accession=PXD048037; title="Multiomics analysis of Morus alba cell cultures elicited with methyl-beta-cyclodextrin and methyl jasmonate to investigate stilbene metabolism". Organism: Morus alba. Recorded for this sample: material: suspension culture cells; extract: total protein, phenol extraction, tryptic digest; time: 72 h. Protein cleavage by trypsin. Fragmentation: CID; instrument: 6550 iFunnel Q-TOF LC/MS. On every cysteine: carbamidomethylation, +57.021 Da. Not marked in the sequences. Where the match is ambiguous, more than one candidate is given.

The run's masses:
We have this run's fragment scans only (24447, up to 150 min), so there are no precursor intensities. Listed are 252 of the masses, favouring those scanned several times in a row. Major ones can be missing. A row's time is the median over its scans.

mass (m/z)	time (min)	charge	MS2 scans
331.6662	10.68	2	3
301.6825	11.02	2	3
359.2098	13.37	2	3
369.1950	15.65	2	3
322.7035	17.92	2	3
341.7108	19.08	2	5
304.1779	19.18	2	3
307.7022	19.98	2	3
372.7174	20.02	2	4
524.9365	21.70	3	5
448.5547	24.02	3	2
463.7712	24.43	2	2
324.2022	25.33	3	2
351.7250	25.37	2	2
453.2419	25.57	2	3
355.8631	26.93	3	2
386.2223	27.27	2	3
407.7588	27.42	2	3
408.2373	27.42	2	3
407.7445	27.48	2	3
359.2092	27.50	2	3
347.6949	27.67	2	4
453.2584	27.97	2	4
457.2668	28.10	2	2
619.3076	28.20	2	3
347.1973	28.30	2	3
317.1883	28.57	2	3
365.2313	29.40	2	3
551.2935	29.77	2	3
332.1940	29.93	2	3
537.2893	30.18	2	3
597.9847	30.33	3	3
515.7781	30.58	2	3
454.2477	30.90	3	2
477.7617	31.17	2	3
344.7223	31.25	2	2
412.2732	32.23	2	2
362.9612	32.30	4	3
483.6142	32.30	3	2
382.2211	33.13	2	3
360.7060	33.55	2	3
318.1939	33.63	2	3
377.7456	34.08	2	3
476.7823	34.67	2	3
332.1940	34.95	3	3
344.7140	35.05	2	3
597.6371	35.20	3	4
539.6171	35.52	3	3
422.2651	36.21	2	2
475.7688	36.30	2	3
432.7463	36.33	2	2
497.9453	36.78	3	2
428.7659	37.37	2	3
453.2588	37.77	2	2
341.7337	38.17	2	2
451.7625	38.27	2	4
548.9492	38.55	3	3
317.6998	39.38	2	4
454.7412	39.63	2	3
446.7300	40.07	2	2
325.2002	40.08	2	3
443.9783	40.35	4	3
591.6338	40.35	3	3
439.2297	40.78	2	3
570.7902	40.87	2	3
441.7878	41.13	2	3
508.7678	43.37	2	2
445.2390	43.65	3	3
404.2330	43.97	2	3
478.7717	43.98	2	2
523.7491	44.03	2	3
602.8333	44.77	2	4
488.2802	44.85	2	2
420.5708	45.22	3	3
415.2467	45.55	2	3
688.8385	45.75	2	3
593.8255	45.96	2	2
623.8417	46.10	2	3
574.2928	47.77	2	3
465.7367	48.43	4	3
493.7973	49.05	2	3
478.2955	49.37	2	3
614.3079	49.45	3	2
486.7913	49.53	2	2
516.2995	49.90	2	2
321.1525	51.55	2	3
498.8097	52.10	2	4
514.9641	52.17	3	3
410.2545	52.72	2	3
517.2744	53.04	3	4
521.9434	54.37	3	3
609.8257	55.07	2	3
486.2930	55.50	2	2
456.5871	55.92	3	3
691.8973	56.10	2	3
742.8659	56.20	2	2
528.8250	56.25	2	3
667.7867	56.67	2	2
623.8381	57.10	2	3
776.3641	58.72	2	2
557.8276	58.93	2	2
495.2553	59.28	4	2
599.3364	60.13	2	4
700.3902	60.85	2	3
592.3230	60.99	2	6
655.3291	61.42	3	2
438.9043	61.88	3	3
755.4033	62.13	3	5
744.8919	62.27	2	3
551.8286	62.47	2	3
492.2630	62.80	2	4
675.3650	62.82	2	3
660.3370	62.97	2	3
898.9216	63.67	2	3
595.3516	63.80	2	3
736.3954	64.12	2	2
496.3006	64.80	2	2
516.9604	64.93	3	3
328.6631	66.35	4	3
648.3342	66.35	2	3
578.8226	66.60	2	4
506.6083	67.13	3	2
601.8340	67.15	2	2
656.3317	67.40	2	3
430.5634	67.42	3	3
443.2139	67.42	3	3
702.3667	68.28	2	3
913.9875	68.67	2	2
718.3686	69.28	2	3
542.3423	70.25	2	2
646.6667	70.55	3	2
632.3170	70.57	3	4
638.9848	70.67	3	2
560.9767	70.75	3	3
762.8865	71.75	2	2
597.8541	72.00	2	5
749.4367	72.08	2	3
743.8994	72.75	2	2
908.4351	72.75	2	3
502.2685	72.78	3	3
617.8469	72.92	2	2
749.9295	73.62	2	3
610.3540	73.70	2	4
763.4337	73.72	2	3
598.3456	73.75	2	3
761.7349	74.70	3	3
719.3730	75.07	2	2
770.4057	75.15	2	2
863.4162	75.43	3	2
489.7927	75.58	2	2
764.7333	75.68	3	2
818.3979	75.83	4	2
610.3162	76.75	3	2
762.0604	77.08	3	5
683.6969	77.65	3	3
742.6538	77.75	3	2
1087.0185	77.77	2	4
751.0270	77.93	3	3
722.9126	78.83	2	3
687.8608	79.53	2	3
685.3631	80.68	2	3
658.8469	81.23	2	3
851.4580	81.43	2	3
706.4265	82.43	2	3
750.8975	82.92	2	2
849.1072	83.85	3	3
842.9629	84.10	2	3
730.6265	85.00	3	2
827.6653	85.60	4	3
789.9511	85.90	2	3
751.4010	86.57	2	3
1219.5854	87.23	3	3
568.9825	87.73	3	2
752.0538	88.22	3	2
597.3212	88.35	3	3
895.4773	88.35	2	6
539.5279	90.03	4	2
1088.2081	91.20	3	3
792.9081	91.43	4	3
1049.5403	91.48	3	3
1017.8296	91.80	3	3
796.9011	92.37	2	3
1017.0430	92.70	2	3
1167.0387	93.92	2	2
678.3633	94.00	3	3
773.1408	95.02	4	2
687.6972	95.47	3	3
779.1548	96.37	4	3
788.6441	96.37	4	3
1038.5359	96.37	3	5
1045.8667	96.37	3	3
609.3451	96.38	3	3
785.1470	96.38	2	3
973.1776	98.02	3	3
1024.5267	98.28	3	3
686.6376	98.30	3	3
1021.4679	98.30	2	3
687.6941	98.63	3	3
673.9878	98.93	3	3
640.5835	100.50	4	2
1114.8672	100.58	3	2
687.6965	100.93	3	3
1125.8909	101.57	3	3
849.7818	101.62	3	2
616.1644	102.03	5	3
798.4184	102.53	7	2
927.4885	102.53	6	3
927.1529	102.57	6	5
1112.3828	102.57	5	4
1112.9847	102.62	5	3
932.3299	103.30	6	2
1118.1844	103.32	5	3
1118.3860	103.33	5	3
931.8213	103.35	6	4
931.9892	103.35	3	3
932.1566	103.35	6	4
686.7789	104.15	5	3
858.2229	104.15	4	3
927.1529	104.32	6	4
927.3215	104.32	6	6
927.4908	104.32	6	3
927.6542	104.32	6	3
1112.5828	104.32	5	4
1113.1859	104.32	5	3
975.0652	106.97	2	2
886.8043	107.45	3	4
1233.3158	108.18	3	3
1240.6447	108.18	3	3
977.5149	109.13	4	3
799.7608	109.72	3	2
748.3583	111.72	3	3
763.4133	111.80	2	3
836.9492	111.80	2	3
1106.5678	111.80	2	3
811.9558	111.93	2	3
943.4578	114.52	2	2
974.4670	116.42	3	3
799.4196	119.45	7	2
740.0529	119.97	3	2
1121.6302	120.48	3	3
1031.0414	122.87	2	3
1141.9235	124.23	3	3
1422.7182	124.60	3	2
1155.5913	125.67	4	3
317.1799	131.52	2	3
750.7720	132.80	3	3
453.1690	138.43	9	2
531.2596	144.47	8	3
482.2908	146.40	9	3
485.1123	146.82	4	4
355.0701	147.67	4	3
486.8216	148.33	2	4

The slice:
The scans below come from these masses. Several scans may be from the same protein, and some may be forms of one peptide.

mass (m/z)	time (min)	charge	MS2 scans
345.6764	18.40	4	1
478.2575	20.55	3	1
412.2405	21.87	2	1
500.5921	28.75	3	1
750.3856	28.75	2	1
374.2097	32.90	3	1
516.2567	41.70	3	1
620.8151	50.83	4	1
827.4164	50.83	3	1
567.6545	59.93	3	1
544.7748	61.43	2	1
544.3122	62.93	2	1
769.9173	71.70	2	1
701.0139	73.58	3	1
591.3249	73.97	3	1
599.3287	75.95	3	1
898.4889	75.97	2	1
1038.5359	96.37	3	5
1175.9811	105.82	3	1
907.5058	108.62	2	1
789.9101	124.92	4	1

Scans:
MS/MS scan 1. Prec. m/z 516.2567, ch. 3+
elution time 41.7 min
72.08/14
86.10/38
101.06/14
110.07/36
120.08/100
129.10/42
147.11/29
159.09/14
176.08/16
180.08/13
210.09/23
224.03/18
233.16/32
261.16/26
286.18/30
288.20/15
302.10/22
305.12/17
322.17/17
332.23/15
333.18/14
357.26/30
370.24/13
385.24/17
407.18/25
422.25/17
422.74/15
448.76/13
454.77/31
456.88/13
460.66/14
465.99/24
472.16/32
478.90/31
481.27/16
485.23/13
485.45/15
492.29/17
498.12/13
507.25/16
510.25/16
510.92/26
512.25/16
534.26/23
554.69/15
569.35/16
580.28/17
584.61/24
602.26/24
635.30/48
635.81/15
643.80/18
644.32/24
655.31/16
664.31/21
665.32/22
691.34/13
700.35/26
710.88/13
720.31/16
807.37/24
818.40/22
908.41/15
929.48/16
Fragment annotation:
m/z 147.11: y1 +K
m/z 534.26: y5
m/z 807.37: y8 +SGE
m/z 908.41: y9 +T
m/z 643.80: y12++ +QHI
m/z 700.35: y13++ +L
m/z 261.16: b2 +FL
m/z 507.25: b9++
m/z 635.30: y12-NH3++
m/z 691.34: y13-H2O++
m/z 233.16: a2
m/z 510.25: precursor-H2O+++
m/z 492.29: internal LQHI
m/z 86.10: imm(L/I)
m/z 110.07: imm(H)
m/z 120.08: imm(F)
m/z 159.09: imm(W)
Peptide call: FLQHITSGEGSGWK
Estimated confidence: fairly confident

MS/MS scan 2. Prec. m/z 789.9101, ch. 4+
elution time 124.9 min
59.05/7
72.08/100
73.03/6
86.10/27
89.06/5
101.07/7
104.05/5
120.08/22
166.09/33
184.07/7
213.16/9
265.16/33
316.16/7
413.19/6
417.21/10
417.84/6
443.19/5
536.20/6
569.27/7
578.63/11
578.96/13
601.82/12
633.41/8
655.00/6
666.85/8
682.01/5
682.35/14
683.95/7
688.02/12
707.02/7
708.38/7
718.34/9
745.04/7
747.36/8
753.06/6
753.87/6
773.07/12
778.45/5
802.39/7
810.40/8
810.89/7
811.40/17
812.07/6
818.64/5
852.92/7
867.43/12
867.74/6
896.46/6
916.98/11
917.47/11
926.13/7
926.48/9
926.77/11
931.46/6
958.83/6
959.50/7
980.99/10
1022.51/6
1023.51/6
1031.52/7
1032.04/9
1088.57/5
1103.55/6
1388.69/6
Fragment annotation:
m/z 166.09: y1 +F
m/z 265.16: y2 +V
m/z 753.87: b13++
m/z 810.89: b14++ +N
m/z 867.43: b15++ +I
m/z 578.63: b15+++
m/z 916.98: b16++ +V
m/z 980.99: b17++ +Q
m/z 1031.52: b18++ +T
m/z 688.02: b18+++
m/z 802.39: b14-NH3++
m/z 1022.51: b18-H2O++
m/z 1388.69: b25-NH3++
m/z 213.16: internal IV
m/z 72.08: imm(V)
m/z 86.10: imm(L/I)
m/z 104.05: imm(M)
m/z 120.08: imm(F)
Peptide call: KHLE(me)EHVSNLMSSNIVQTLGTMLDTVVF
Estimated confidence: doubtful
Also possible: KHLEE(me)HVSNLMSSNIVQTLGTMLDTVVF (doubtful)
The doubt is over which residue is modified.

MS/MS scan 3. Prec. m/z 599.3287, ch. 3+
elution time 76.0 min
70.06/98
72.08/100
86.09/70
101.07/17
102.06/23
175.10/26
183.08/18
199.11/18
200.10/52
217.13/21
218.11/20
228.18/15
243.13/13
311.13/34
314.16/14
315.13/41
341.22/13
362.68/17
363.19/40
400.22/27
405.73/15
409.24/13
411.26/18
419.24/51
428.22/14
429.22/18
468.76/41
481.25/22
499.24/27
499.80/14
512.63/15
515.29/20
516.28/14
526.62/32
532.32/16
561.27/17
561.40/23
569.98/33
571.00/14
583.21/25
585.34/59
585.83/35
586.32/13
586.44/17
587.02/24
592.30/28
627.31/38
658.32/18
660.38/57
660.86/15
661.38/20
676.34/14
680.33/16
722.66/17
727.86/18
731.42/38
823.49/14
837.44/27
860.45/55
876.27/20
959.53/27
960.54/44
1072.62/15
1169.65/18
Fragment annotation:
m/z 419.24: y3 +PFR
m/z 532.32: y4 +I
m/z 660.38: y5 +Q
m/z 731.42: y6 +A
m/z 860.45: y7 +E
m/z 959.53: y8 +V
m/z 1072.62: y9 +L
m/z 1169.65: y10 +P
m/z 585.34: y10++
m/z 200.10: b2 +AQ
m/z 315.13: b3 +D
m/z 428.22: b4 +L
m/z 627.31: b6 +AQ
m/z 837.44: b8 +PL
m/z 515.29: y4-NH3
m/z 183.08: b2-NH3
m/z 481.25: b5-H2O
m/z 70.06: imm(P)
m/z 72.08: imm(V)
m/z 86.09: imm(L/I)
m/z 101.07: imm(Q)
Peptide call: AQDLAQPLVEAQIPFR
Estimated confidence: confident

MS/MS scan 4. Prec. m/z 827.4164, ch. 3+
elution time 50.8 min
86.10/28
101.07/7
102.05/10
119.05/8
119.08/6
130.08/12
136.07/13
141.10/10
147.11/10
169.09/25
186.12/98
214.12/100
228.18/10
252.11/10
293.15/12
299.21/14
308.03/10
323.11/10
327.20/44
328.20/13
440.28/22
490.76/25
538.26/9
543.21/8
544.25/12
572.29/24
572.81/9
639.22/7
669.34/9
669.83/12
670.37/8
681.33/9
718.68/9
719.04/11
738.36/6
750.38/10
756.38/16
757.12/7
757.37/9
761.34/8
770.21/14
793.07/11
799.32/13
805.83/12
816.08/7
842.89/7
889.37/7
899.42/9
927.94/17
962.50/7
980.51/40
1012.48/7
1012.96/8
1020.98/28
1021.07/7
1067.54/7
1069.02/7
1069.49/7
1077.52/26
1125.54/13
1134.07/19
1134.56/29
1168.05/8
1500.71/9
Fragment annotation:
m/z 147.11: y1 +K
m/z 980.51: y9
m/z 490.76: y9++
m/z 572.29: y10++ +Y
m/z 899.42: y16++
m/z 927.94: y17++ +G
m/z 1020.98: y18++ +W
m/z 1077.52: y19++ +I
m/z 718.68: y19+++
m/z 1134.07: y20++ +I
m/z 214.12: b2 +NV
m/z 327.20: b3 +I
m/z 440.28: b4 +I
m/z 669.34: b12++
m/z 1500.71: b13 +Y
m/z 962.50: y9-H2O
m/z 1012.48: y18-NH3++
m/z 1069.02: y19-NH3++
m/z 1125.54: y20-NH3++
m/z 186.12: a2
m/z 299.21: a3
m/z 86.10: imm(L/I)
m/z 101.07: imm(Q)
Peptide call: NVIIWGNHSSTQYPDVNHATVK
Estimated confidence: fairly confident

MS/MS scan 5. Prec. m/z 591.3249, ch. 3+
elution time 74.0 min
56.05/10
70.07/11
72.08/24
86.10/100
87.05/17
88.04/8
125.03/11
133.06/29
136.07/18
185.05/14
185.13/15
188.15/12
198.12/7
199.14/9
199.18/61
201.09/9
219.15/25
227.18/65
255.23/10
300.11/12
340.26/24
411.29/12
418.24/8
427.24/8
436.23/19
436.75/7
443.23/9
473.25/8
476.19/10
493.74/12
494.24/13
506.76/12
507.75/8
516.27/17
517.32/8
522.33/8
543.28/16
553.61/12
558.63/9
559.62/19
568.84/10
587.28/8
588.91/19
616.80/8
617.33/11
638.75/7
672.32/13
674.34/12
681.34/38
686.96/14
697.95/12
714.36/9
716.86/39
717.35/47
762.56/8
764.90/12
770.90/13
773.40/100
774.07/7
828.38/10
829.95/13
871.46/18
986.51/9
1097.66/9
Fragment annotation:
m/z 418.24: y3 +KDR
m/z 871.46: y7
m/z 436.23: y7++
m/z 986.51: y8 +D
m/z 493.74: y8++
m/z 543.28: y9++ +V
m/z 681.34: y11++ +EF
m/z 716.86: y12++ +A
m/z 773.40: y13++ +L
m/z 829.95: y14++ +L
m/z 227.18: b2 +LL
m/z 340.26: b3 +L
m/z 411.29: b4 +A
m/z 522.33: b5-H2O
m/z 199.18: a2
m/z 185.13: internal LA
m/z 201.09: internal AE
m/z 70.07: imm(P)
m/z 72.08: imm(V)
m/z 86.10: imm(L/I)
m/z 494.24: y8++ M+1
m/z 717.35: y12++ M+1
Peptide call: LLLAEFVDPQEVKDR
Estimated confidence: confident

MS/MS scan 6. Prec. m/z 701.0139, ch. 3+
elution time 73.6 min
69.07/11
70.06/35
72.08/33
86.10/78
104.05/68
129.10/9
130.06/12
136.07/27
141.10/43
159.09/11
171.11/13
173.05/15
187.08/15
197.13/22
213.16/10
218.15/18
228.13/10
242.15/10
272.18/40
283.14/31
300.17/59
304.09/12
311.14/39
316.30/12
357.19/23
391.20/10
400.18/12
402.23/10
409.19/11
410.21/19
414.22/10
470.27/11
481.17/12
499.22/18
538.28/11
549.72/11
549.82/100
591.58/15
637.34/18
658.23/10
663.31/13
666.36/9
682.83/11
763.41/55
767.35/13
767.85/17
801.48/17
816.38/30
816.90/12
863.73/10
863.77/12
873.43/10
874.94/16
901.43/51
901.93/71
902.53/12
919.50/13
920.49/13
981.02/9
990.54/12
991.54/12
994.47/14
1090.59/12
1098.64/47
Fragment annotation:
m/z 218.15: y2 +AK
m/z 402.23: y4 +PS
m/z 816.38: y15++
m/z 901.43: y17++ +GI
m/z 994.47: y18++ +W
m/z 663.31: y18+++
m/z 300.17: b2 +IW
m/z 357.19: b3 +G
m/z 470.27: b4 +I
m/z 129.10: y1-H2O
m/z 272.18: a2
m/z 400.18: internal VGDQ
m/z 70.06: imm(P)
m/z 72.08: imm(V)
m/z 86.10: imm(L/I)
m/z 159.09: imm(W)
m/z 901.93: y17++ M+1
Peptide call: IWGIVGDQWSSFEGHPSAK
Estimated confidence: fairly confident

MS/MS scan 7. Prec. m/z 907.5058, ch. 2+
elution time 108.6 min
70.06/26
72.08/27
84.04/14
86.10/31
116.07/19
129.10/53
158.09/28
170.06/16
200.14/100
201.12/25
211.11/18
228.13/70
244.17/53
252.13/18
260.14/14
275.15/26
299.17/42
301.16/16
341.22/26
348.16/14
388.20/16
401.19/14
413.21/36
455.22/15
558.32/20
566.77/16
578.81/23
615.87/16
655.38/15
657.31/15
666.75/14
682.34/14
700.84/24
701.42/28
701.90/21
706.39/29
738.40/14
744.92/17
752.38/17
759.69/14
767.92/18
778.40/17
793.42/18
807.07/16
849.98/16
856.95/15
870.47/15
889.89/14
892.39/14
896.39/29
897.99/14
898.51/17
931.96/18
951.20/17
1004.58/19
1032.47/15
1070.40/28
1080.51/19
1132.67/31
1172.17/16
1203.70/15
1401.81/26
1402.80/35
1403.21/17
Fragment annotation:
m/z 706.39: y6
m/z 793.42: y7 +S
m/z 1132.67: y10 +LLL
m/z 1203.70: y11 +A
m/z 1401.81: y13 +PT
m/z 701.42: y13++
m/z 228.13: b2 +NL
m/z 299.17: b3 +A
m/z 413.21: b4 +N
m/z 682.34: b7 +PTA
m/z 558.32: y10-NH3++
m/z 211.11: b2-NH3
m/z 778.40: b8-NH3
m/z 1004.58: b10-NH3
m/z 200.14: a2
m/z 898.51: precursor-H2O++
m/z 70.06: imm(P)
m/z 72.08: imm(V)
m/z 86.10: imm(L/I)
Peptide call: NLANPTALLLSSVTMLR
Estimated confidence: fairly confident

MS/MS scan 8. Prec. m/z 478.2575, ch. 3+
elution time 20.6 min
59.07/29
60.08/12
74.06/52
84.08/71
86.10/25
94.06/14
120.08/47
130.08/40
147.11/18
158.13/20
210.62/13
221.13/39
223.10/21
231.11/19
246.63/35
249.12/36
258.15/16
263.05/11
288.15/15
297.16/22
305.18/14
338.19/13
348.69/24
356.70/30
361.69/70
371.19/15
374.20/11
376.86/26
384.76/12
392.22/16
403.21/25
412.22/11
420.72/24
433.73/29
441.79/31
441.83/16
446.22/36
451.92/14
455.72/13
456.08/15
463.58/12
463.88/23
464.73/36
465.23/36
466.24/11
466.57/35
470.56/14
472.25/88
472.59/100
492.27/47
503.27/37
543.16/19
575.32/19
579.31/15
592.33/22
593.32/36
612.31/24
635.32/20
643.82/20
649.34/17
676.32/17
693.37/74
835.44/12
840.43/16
Fragment annotation: none made
Peptide call: no peptide assigned

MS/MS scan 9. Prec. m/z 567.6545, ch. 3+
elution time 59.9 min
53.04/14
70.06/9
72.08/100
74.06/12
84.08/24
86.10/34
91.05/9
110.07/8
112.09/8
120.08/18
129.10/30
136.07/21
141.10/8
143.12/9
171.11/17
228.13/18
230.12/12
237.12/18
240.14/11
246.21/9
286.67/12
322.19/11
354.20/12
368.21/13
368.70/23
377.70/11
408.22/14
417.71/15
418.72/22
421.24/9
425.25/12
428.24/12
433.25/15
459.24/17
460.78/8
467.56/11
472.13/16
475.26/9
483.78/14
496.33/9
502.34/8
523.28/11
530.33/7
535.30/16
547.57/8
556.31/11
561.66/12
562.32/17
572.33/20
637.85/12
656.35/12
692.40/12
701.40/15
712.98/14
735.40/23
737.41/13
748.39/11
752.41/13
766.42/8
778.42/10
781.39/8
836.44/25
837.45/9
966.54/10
Fragment annotation:
m/z 322.19: y2 +FR
m/z 459.24: y3 +H
m/z 572.33: y4 +I
m/z 286.67: y4++
m/z 735.40: y5 +Y
m/z 836.44: y6 +T
m/z 418.72: y6++
m/z 475.26: y7++ +L
m/z 701.40: y11++
m/z 171.11: b2 +VA
m/z 483.78: b9++
m/z 523.28: y8-H2O++
m/z 692.40: y11-H2O++
m/z 556.31: b10-H2O++
m/z 143.12: a2
m/z 561.66: precursor-H2O+++
m/z 228.13: internal LN
m/z 70.06: imm(P)
m/z 72.08: imm(V)
m/z 74.06: imm(T)
m/z 84.08: imm(K-NH3)
m/z 86.10: imm(L/I)
m/z 110.07: imm(H)
m/z 112.09: imm(R-NH3)
m/z 120.08: imm(F)
m/z 136.07: imm(Y)
Peptide call: VAEKPLNLTYIHFR
Estimated confidence: confident

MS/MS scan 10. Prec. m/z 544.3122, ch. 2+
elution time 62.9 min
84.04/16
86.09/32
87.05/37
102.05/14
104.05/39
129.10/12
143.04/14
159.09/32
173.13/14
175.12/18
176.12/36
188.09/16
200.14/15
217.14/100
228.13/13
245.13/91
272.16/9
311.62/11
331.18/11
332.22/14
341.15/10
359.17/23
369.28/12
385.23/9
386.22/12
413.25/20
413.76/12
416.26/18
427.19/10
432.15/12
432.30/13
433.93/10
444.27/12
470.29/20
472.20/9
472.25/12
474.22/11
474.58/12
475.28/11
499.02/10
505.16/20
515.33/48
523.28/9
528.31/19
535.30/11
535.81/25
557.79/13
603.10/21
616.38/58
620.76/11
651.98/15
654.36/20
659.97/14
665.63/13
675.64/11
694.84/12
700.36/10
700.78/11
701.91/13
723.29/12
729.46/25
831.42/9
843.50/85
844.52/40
Fragment annotation:
m/z 175.12: y1 +R
m/z 416.26: y3 +LQ
m/z 515.33: y4 +V
m/z 616.38: y5 +T
m/z 729.46: y6 +L
m/z 843.50: y7 +N
m/z 245.13: b2 +ML
m/z 359.17: b3 +N
m/z 472.25: b4 +L
m/z 413.25: y7-H2O++
m/z 470.29: y8-NH3++
m/z 654.36: b6-H2O
m/z 217.14: a2
m/z 331.18: a3
m/z 535.30: precursor-H2O++
m/z 535.81: precursor-NH3++
m/z 228.13: internal LN
m/z 84.04: imm(Q-NH3)
m/z 86.09: imm(L/I)
m/z 104.05: imm(M)
Peptide call: MLNLTVLQR
Estimated confidence: fairly confident

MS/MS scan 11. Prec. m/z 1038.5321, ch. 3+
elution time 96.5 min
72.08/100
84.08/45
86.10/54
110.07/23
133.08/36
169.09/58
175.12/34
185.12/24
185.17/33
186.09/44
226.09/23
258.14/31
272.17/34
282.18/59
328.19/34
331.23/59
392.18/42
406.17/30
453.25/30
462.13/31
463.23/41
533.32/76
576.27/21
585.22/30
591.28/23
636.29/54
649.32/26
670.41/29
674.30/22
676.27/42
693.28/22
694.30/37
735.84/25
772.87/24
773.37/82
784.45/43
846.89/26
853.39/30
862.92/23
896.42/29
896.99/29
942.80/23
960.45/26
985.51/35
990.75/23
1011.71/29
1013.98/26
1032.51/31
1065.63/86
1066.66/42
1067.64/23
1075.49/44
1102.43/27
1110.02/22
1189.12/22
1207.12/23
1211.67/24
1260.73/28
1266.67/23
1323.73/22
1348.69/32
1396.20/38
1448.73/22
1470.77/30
Fragment annotation: none made
Peptide call: unassigned

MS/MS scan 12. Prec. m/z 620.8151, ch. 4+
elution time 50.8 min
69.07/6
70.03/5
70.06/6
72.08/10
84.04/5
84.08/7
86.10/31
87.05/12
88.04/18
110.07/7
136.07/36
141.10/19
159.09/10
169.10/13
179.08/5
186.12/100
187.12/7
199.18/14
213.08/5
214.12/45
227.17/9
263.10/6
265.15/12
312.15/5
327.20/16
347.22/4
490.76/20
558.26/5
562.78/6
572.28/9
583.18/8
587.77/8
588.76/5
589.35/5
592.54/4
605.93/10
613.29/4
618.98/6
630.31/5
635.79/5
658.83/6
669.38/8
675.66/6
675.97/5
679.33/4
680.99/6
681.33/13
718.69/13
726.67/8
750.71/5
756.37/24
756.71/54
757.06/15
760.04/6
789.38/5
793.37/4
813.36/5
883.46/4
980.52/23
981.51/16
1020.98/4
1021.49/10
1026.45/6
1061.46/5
Same neutral mass as scan 4, in a different charge state and at about the same time. Shared peaks include scan 4's b2, b3, y9, y9++, y10++, y18++ and y19+++.
Fragment annotation:
m/z 347.22: y3 +TVK
m/z 669.38: y6 +NHA
m/z 883.46: y8 +DV
m/z 980.52: y9 +P
m/z 490.76: y9++
m/z 572.28: y10++ +Y
m/z 1020.98: y18++
m/z 680.99: y18+++
m/z 718.69: y19+++ +I
m/z 756.37: y20+++ +I
m/z 214.12: b2 +NV
m/z 327.20: b3 +I
m/z 87.05: a1
m/z 186.12: a2
m/z 227.17: internal II
m/z 70.06: imm(P)
m/z 72.08: imm(V)
m/z 84.04: imm(Q-NH3)
m/z 84.08: imm(K-NH3)
m/z 86.10: imm(L/I)
m/z 88.04: imm(D)
m/z 110.07: imm(H)
m/z 136.07: imm(Y)
m/z 159.09: imm(W)
m/z 187.12: a2 M+1
m/z 681.33: y18+++ M+1
m/z 756.71: y20+++ M+1
Peptide call: NVIIWGNHSSTQYPDVNHATVK
Estimated confidence: fairly confident

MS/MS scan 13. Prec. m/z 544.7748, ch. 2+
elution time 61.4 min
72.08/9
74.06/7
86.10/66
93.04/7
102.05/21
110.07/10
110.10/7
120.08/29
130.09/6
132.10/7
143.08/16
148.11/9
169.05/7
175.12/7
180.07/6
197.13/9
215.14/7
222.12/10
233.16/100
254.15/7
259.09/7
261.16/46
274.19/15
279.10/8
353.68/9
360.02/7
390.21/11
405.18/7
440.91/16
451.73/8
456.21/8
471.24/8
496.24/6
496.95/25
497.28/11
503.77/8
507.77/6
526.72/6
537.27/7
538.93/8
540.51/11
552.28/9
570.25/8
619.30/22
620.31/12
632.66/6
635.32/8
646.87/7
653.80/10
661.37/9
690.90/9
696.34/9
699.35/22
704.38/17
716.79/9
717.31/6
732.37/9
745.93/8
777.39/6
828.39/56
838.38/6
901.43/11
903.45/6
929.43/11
Fragment annotation:
m/z 175.12: y1 +R
m/z 274.19: y2 +V
m/z 552.28: y4 +YD
m/z 699.35: y5 +F
m/z 828.39: y6 +E
m/z 471.24: y7++ +I
m/z 261.16: b2 +FI
m/z 390.21: b3 +E
m/z 537.27: b4 +F
m/z 233.16: a2
m/z 72.08: imm(V)
m/z 86.10: imm(L/I)
m/z 102.05: imm(E)
m/z 120.08: imm(F)
Peptide call: FIEFYDVR
Estimated confidence: confident

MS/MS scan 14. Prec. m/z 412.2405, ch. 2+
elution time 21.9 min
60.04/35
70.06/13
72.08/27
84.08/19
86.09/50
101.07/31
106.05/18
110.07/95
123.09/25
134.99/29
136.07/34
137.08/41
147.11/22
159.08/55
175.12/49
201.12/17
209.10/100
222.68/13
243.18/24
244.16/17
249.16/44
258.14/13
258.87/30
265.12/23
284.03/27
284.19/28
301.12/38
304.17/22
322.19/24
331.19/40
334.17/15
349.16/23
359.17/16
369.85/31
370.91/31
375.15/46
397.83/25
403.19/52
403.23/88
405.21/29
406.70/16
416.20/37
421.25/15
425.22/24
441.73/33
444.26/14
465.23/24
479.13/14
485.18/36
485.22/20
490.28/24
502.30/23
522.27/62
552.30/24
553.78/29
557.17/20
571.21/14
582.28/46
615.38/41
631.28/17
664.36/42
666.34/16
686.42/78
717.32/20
Fragment annotation:
m/z 175.12: y1 +R
m/z 403.23: y3 +LD
m/z 502.30: y4 +V
m/z 615.38: y5 +L
m/z 686.42: y6 +A
m/z 209.10: b2 +HA
m/z 322.19: b3 +L
m/z 304.17: b3-H2O
m/z 72.08: imm(V)
m/z 86.09: imm(L/I)
m/z 110.07: imm(H)
Peptide call: HALVLDR
Estimated confidence: fairly confident

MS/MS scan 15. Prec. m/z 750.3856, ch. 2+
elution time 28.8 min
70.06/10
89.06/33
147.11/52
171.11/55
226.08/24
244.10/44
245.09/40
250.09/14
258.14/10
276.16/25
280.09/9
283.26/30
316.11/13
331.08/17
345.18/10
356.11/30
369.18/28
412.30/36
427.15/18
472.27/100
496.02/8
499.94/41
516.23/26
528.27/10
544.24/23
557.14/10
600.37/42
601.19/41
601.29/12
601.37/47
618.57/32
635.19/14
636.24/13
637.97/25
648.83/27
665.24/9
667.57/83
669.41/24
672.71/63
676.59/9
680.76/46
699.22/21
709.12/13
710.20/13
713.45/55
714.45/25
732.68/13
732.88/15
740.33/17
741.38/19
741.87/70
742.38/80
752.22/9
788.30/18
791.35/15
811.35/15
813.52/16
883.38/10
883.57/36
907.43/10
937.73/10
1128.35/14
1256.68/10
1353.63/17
Fragment annotation:
m/z 147.11: y1 +K
m/z 276.16: y2 +E
m/z 472.27: y4 +PV
m/z 600.37: y5 +K
m/z 713.45: y6 +I
m/z 883.57: y8 +AV
m/z 1256.68: y11 +EDE
m/z 244.10: b2 +NE
m/z 1353.63: b12
m/z 258.14: y2-H2O
m/z 226.08: b2-H2O
m/z 356.11: b3-NH3
m/z 883.38: b8-NH3
m/z 741.38: precursor-H2O++
m/z 741.87: precursor-NH3++
m/z 316.11: internal DEA
m/z 70.06: imm(P)
m/z 742.38: precursor-NH3++ M+1
Peptide call: NEEDEAVIKPVEK
Estimated confidence: confident

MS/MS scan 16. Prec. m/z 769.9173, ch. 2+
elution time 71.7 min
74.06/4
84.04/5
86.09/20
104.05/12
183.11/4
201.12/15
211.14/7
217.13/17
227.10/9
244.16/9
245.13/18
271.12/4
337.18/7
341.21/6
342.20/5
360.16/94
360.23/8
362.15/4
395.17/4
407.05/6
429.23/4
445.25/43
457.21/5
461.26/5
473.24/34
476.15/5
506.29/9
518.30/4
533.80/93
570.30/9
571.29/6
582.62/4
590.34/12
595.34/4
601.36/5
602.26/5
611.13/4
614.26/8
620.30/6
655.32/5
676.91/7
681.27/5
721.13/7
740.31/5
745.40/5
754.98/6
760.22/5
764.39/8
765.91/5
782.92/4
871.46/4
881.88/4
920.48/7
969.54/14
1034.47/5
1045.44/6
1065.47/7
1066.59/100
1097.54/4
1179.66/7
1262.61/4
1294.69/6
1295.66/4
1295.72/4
Fragment annotation:
m/z 601.36: y6
m/z 969.54: y10
m/z 1066.59: y11 +P
m/z 533.80: y11++
m/z 1179.66: y12 +I
m/z 590.34: y12++
m/z 1294.69: y13 +D
m/z 245.13: b2 +ML
m/z 360.16: b3 +D
m/z 473.24: b4 +I
m/z 570.30: b5 +P
m/z 217.13: a2
m/z 445.25: a4
m/z 211.14: internal IP
m/z 342.20: internal LDI
m/z 84.04: imm(E-H2O)
m/z 86.09: imm(L/I)
m/z 104.05: imm(M)
Peptide call: MLDIPPAAEALNGVK
Estimated confidence: fairly confident

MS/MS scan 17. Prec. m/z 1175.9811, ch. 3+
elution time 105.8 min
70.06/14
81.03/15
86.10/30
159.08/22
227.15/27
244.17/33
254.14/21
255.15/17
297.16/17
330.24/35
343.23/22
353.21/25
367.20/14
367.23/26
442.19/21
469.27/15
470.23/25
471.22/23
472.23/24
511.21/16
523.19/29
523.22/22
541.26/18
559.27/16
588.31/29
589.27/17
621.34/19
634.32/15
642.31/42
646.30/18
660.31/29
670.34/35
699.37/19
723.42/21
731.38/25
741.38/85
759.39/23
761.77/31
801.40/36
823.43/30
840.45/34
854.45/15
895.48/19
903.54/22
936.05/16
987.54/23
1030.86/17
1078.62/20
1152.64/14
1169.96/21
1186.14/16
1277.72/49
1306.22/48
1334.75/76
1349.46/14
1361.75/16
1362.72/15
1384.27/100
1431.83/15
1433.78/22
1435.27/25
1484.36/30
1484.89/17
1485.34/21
Fragment annotation:
m/z 244.17: y2 +PK
m/z 343.23: y3 +V
m/z 1361.75: y12
m/z 1277.72: y24++
m/z 1306.22: y25++ +G
m/z 1334.75: y26++ +G
m/z 1384.27: y27++ +V
m/z 1484.36: y29++ +TV
m/z 159.08: b2 +AS
m/z 559.27: b6
m/z 660.31: b7 +T
m/z 759.39: b8 +V
m/z 470.23: b5-H2O
m/z 541.26: b6-H2O
m/z 642.31: b7-H2O
m/z 741.38: b8-H2O
m/z 840.45: b9-H2O
m/z 1169.96: precursor-H2O+++
m/z 70.06: imm(P)
m/z 86.10: imm(L/I)
Peptide call: ASITDATVVGGPSLNGLALAVEKPGLFIVDYNVPK
Estimated confidence: fairly confident

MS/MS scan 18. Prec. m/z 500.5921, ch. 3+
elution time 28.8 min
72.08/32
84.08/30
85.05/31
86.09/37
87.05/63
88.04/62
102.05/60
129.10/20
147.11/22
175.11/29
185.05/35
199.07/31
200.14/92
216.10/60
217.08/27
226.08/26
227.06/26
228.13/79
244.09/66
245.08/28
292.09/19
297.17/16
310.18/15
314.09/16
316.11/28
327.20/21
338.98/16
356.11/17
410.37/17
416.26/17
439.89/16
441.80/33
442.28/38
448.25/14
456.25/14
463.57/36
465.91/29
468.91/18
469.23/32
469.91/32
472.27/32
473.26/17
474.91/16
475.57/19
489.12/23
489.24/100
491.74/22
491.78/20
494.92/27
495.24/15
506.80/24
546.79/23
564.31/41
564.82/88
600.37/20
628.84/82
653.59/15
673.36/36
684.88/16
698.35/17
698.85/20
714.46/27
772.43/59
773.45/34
Same neutral mass as scan 15, at another charge and at about the same time. Recurring here: that scan's b2, y1, y4 and y5.
Fragment annotation:
m/z 147.11: y1 +K
m/z 472.27: y4 +PVE
m/z 600.37: y5 +K
m/z 442.28: y8++ +AVI
m/z 506.80: y9++ +E
m/z 564.31: y10++ +D
m/z 628.84: y11++ +E
m/z 244.09: b2 +NE
m/z 129.10: y1-H2O
m/z 226.08: b2-H2O
m/z 227.06: b2-NH3
m/z 356.11: b3-NH3
m/z 216.10: a2
m/z 494.92: precursor-NH3+++
m/z 72.08: imm(V)
m/z 84.08: imm(K-NH3)
m/z 86.09: imm(L/I)
m/z 88.04: imm(D)
Peptide call: NEEDEAVIKPVEK
Estimated confidence: confident

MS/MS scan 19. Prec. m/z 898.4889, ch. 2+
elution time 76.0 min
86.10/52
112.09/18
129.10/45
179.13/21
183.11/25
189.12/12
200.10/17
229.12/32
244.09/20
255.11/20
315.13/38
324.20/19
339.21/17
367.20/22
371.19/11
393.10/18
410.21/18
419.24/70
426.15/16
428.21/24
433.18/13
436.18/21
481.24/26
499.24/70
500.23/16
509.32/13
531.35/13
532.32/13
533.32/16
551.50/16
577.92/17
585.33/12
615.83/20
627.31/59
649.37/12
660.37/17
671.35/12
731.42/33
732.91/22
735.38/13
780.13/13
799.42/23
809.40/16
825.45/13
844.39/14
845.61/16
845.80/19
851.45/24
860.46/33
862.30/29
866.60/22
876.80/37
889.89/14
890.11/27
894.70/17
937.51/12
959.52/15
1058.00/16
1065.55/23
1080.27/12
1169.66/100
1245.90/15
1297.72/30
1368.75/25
Same neutral mass as scan 3, at another charge and at about the same time. Shared peaks include that scan's y3, y4, y5, y6, y7, y8, y10 and y10++.
Fragment annotation:
m/z 419.24: y3 +PFR
m/z 532.32: y4 +I
m/z 660.37: y5 +Q
m/z 731.42: y6 +A
m/z 860.46: y7 +E
m/z 959.52: y8 +V
m/z 1169.66: y10 +PL
m/z 585.33: y10++
m/z 1297.72: y11 +Q
m/z 649.37: y11++
m/z 1368.75: y12 +A
m/z 200.10: b2 +AQ
m/z 315.13: b3 +D
m/z 428.21: b4 +L
m/z 499.24: b5 +A
m/z 627.31: b6 +Q
m/z 1065.55: b10
m/z 732.91: y13-NH3++
m/z 410.21: b4-H2O
m/z 481.24: b5-H2O
m/z 244.09: internal QD
m/z 86.10: imm(L/I)
m/z 112.09: imm(R-NH3)
Peptide call: AQDLAQPLVEAQIPFR
Estimated confidence: confident

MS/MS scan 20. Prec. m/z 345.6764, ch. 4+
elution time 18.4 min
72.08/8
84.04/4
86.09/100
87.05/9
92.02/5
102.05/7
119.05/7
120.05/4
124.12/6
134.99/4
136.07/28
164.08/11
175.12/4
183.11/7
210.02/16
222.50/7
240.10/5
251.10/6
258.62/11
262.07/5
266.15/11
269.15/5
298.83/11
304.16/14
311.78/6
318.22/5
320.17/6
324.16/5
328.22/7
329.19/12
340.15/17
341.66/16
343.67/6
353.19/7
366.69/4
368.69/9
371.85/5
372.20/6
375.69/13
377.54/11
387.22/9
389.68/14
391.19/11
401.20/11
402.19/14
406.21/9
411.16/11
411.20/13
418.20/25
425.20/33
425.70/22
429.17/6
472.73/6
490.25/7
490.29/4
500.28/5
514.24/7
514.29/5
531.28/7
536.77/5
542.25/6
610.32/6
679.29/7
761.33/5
Fragment annotation:
m/z 175.12: y1 +R
m/z 304.16: y2 +E
m/z 418.20: y3 +N
m/z 531.28: y4 +L
m/z 266.15: y4++
m/z 536.77: y9++
m/z 406.21: y11+++ +SG
m/z 251.10: b2 +YS
m/z 679.29: b6
m/z 340.15: b6++
m/z 389.68: b7++ +V
m/z 425.20: b8++ +A
m/z 472.73: b9-H2O++
m/z 72.08: imm(V)
m/z 84.04: imm(E-H2O)
m/z 86.09: imm(L/I)
m/z 87.05: imm(N)
m/z 136.07: imm(Y)
Peptide call: YSGPHHVALNER
Estimated confidence: confident

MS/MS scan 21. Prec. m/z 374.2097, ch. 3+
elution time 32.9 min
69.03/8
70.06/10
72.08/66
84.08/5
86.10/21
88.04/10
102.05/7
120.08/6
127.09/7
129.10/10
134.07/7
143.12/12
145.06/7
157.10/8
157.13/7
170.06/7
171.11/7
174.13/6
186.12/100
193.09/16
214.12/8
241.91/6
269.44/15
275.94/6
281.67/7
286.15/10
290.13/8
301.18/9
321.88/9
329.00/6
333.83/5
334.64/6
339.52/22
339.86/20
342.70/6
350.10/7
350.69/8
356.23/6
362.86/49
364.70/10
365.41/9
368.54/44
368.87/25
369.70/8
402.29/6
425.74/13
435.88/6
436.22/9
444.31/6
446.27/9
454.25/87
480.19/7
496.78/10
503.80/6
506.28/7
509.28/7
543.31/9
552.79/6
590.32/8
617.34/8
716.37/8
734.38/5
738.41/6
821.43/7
Fragment annotation:
m/z 301.18: y3 +PGK
m/z 543.31: y5 +LE
m/z 425.74: y8++ +LGH
m/z 454.25: y9++ +G
m/z 503.80: y10++ +V
m/z 214.12: b2 +NV
m/z 186.12: a2
m/z 368.54: precursor-NH3+++
m/z 157.10: internal VG
m/z 70.06: imm(P)
m/z 72.08: imm(V)
m/z 84.08: imm(K-NH3)
m/z 86.10: imm(L/I)
m/z 102.05: imm(E)
Peptide call: NVGLGHLEPGK
Estimated confidence: fairly confident

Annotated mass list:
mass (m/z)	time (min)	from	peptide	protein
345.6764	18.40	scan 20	YSGPHHVALNER	inorganic diphosphatase (W9SD68)
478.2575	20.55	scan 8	no label	-
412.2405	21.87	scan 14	HALVLDR	Alanyl-tRNA editing protein AlaX-L (W9R6Z4)
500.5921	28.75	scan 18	NEEDEAVIKPVEK	UspA domain-containing protein (W9SF43)
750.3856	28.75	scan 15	NEEDEAVIKPVEK	UspA domain-containing protein (W9SF43)
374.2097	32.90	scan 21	NVGLGHLEPGK	Alanyl-tRNA editing protein AlaX-L (W9R6Z4)
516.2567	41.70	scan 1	FLQHITSGEGSGWK	dynamin GTPase (W9SHM5)
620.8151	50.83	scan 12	NVIIWGNHSSTQYPDVNHATVK	Malate dehydrogenase (W9RPQ1)
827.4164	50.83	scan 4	NVIIWGNHSSTQYPDVNHATVK	Malate dehydrogenase (W9RPQ1)
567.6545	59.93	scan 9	VAEKPLNLTYIHFR	Outer envelope pore protein 24 (W9SHG8)
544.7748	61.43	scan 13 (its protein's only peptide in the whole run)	FIEFYDVR	Protein MEI2-like 1 (W9RRN7) (rests on one peptide)
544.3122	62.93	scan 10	MLNLTVLQR	mRNA-decapping enzyme-like protein (W9R4Y7)
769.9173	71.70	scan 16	MLDIPPAAEALNGVK	Malate dehydrogenase (W9RPQ1)
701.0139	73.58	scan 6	IWGIVGDQWSSFEGHPSAK	Acid phosphatase 1 (W9QWY6)
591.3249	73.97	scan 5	LLLAEFVDPQEVKDR	Apoptotic chromatin condensation inducer in the nucleus (W9RB93)
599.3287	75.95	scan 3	AQDLAQPLVEAQIPFR	a variant or close relative of UspA domain-containing protein (W9SF43)
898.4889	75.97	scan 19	AQDLAQPLVEAQIPFR	a variant or close relative of UspA domain-containing protein (W9SF43)
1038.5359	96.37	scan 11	no label	-
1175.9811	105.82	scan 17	ASITDATVVGGPSLNGLALAVEKPGLFIVDYNVPK	Outer envelope pore protein 24 (W9SHG8)
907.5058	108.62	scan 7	NLANPTALLLSSVTMLR	Isocitrate dehydrogenase [NAD] catalytic subunit 5 (W9SLH0)
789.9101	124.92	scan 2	KHLE(me)EHVSNLMSSNIVQTLGTMLDTVVF (only a guess)	26S proteasome non-ATPase regulatory subunit 14 (W9R085), if the peptide is right

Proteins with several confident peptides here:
- Scans 3, 15, 18 and 19: 2 peptides of UspA domain-containing protein (L484_000044, W9SF43, Morus notabilis) or of its close relatives.
- Scans 4, 12 and 16: 2 peptides of Malate dehydrogenase (L484_021433, W9RPQ1, Morus notabilis). These scans cover residues 42-56 and 182-203 of its 333 residues.
- Scans 9 and 17: 2 peptides of Outer envelope pore protein 24 (L484_021189, W9SHG8, Morus notabilis). These scans cover residues 32-66 and 79-92 of its 213 residues.
- Scans 14 and 21: 2 peptides of Alanyl-tRNA editing protein AlaX-L (L484_023538, W9R6Z4, Morus notabilis). These scans cover residues 34-40 and 129-139 of its 253 residues.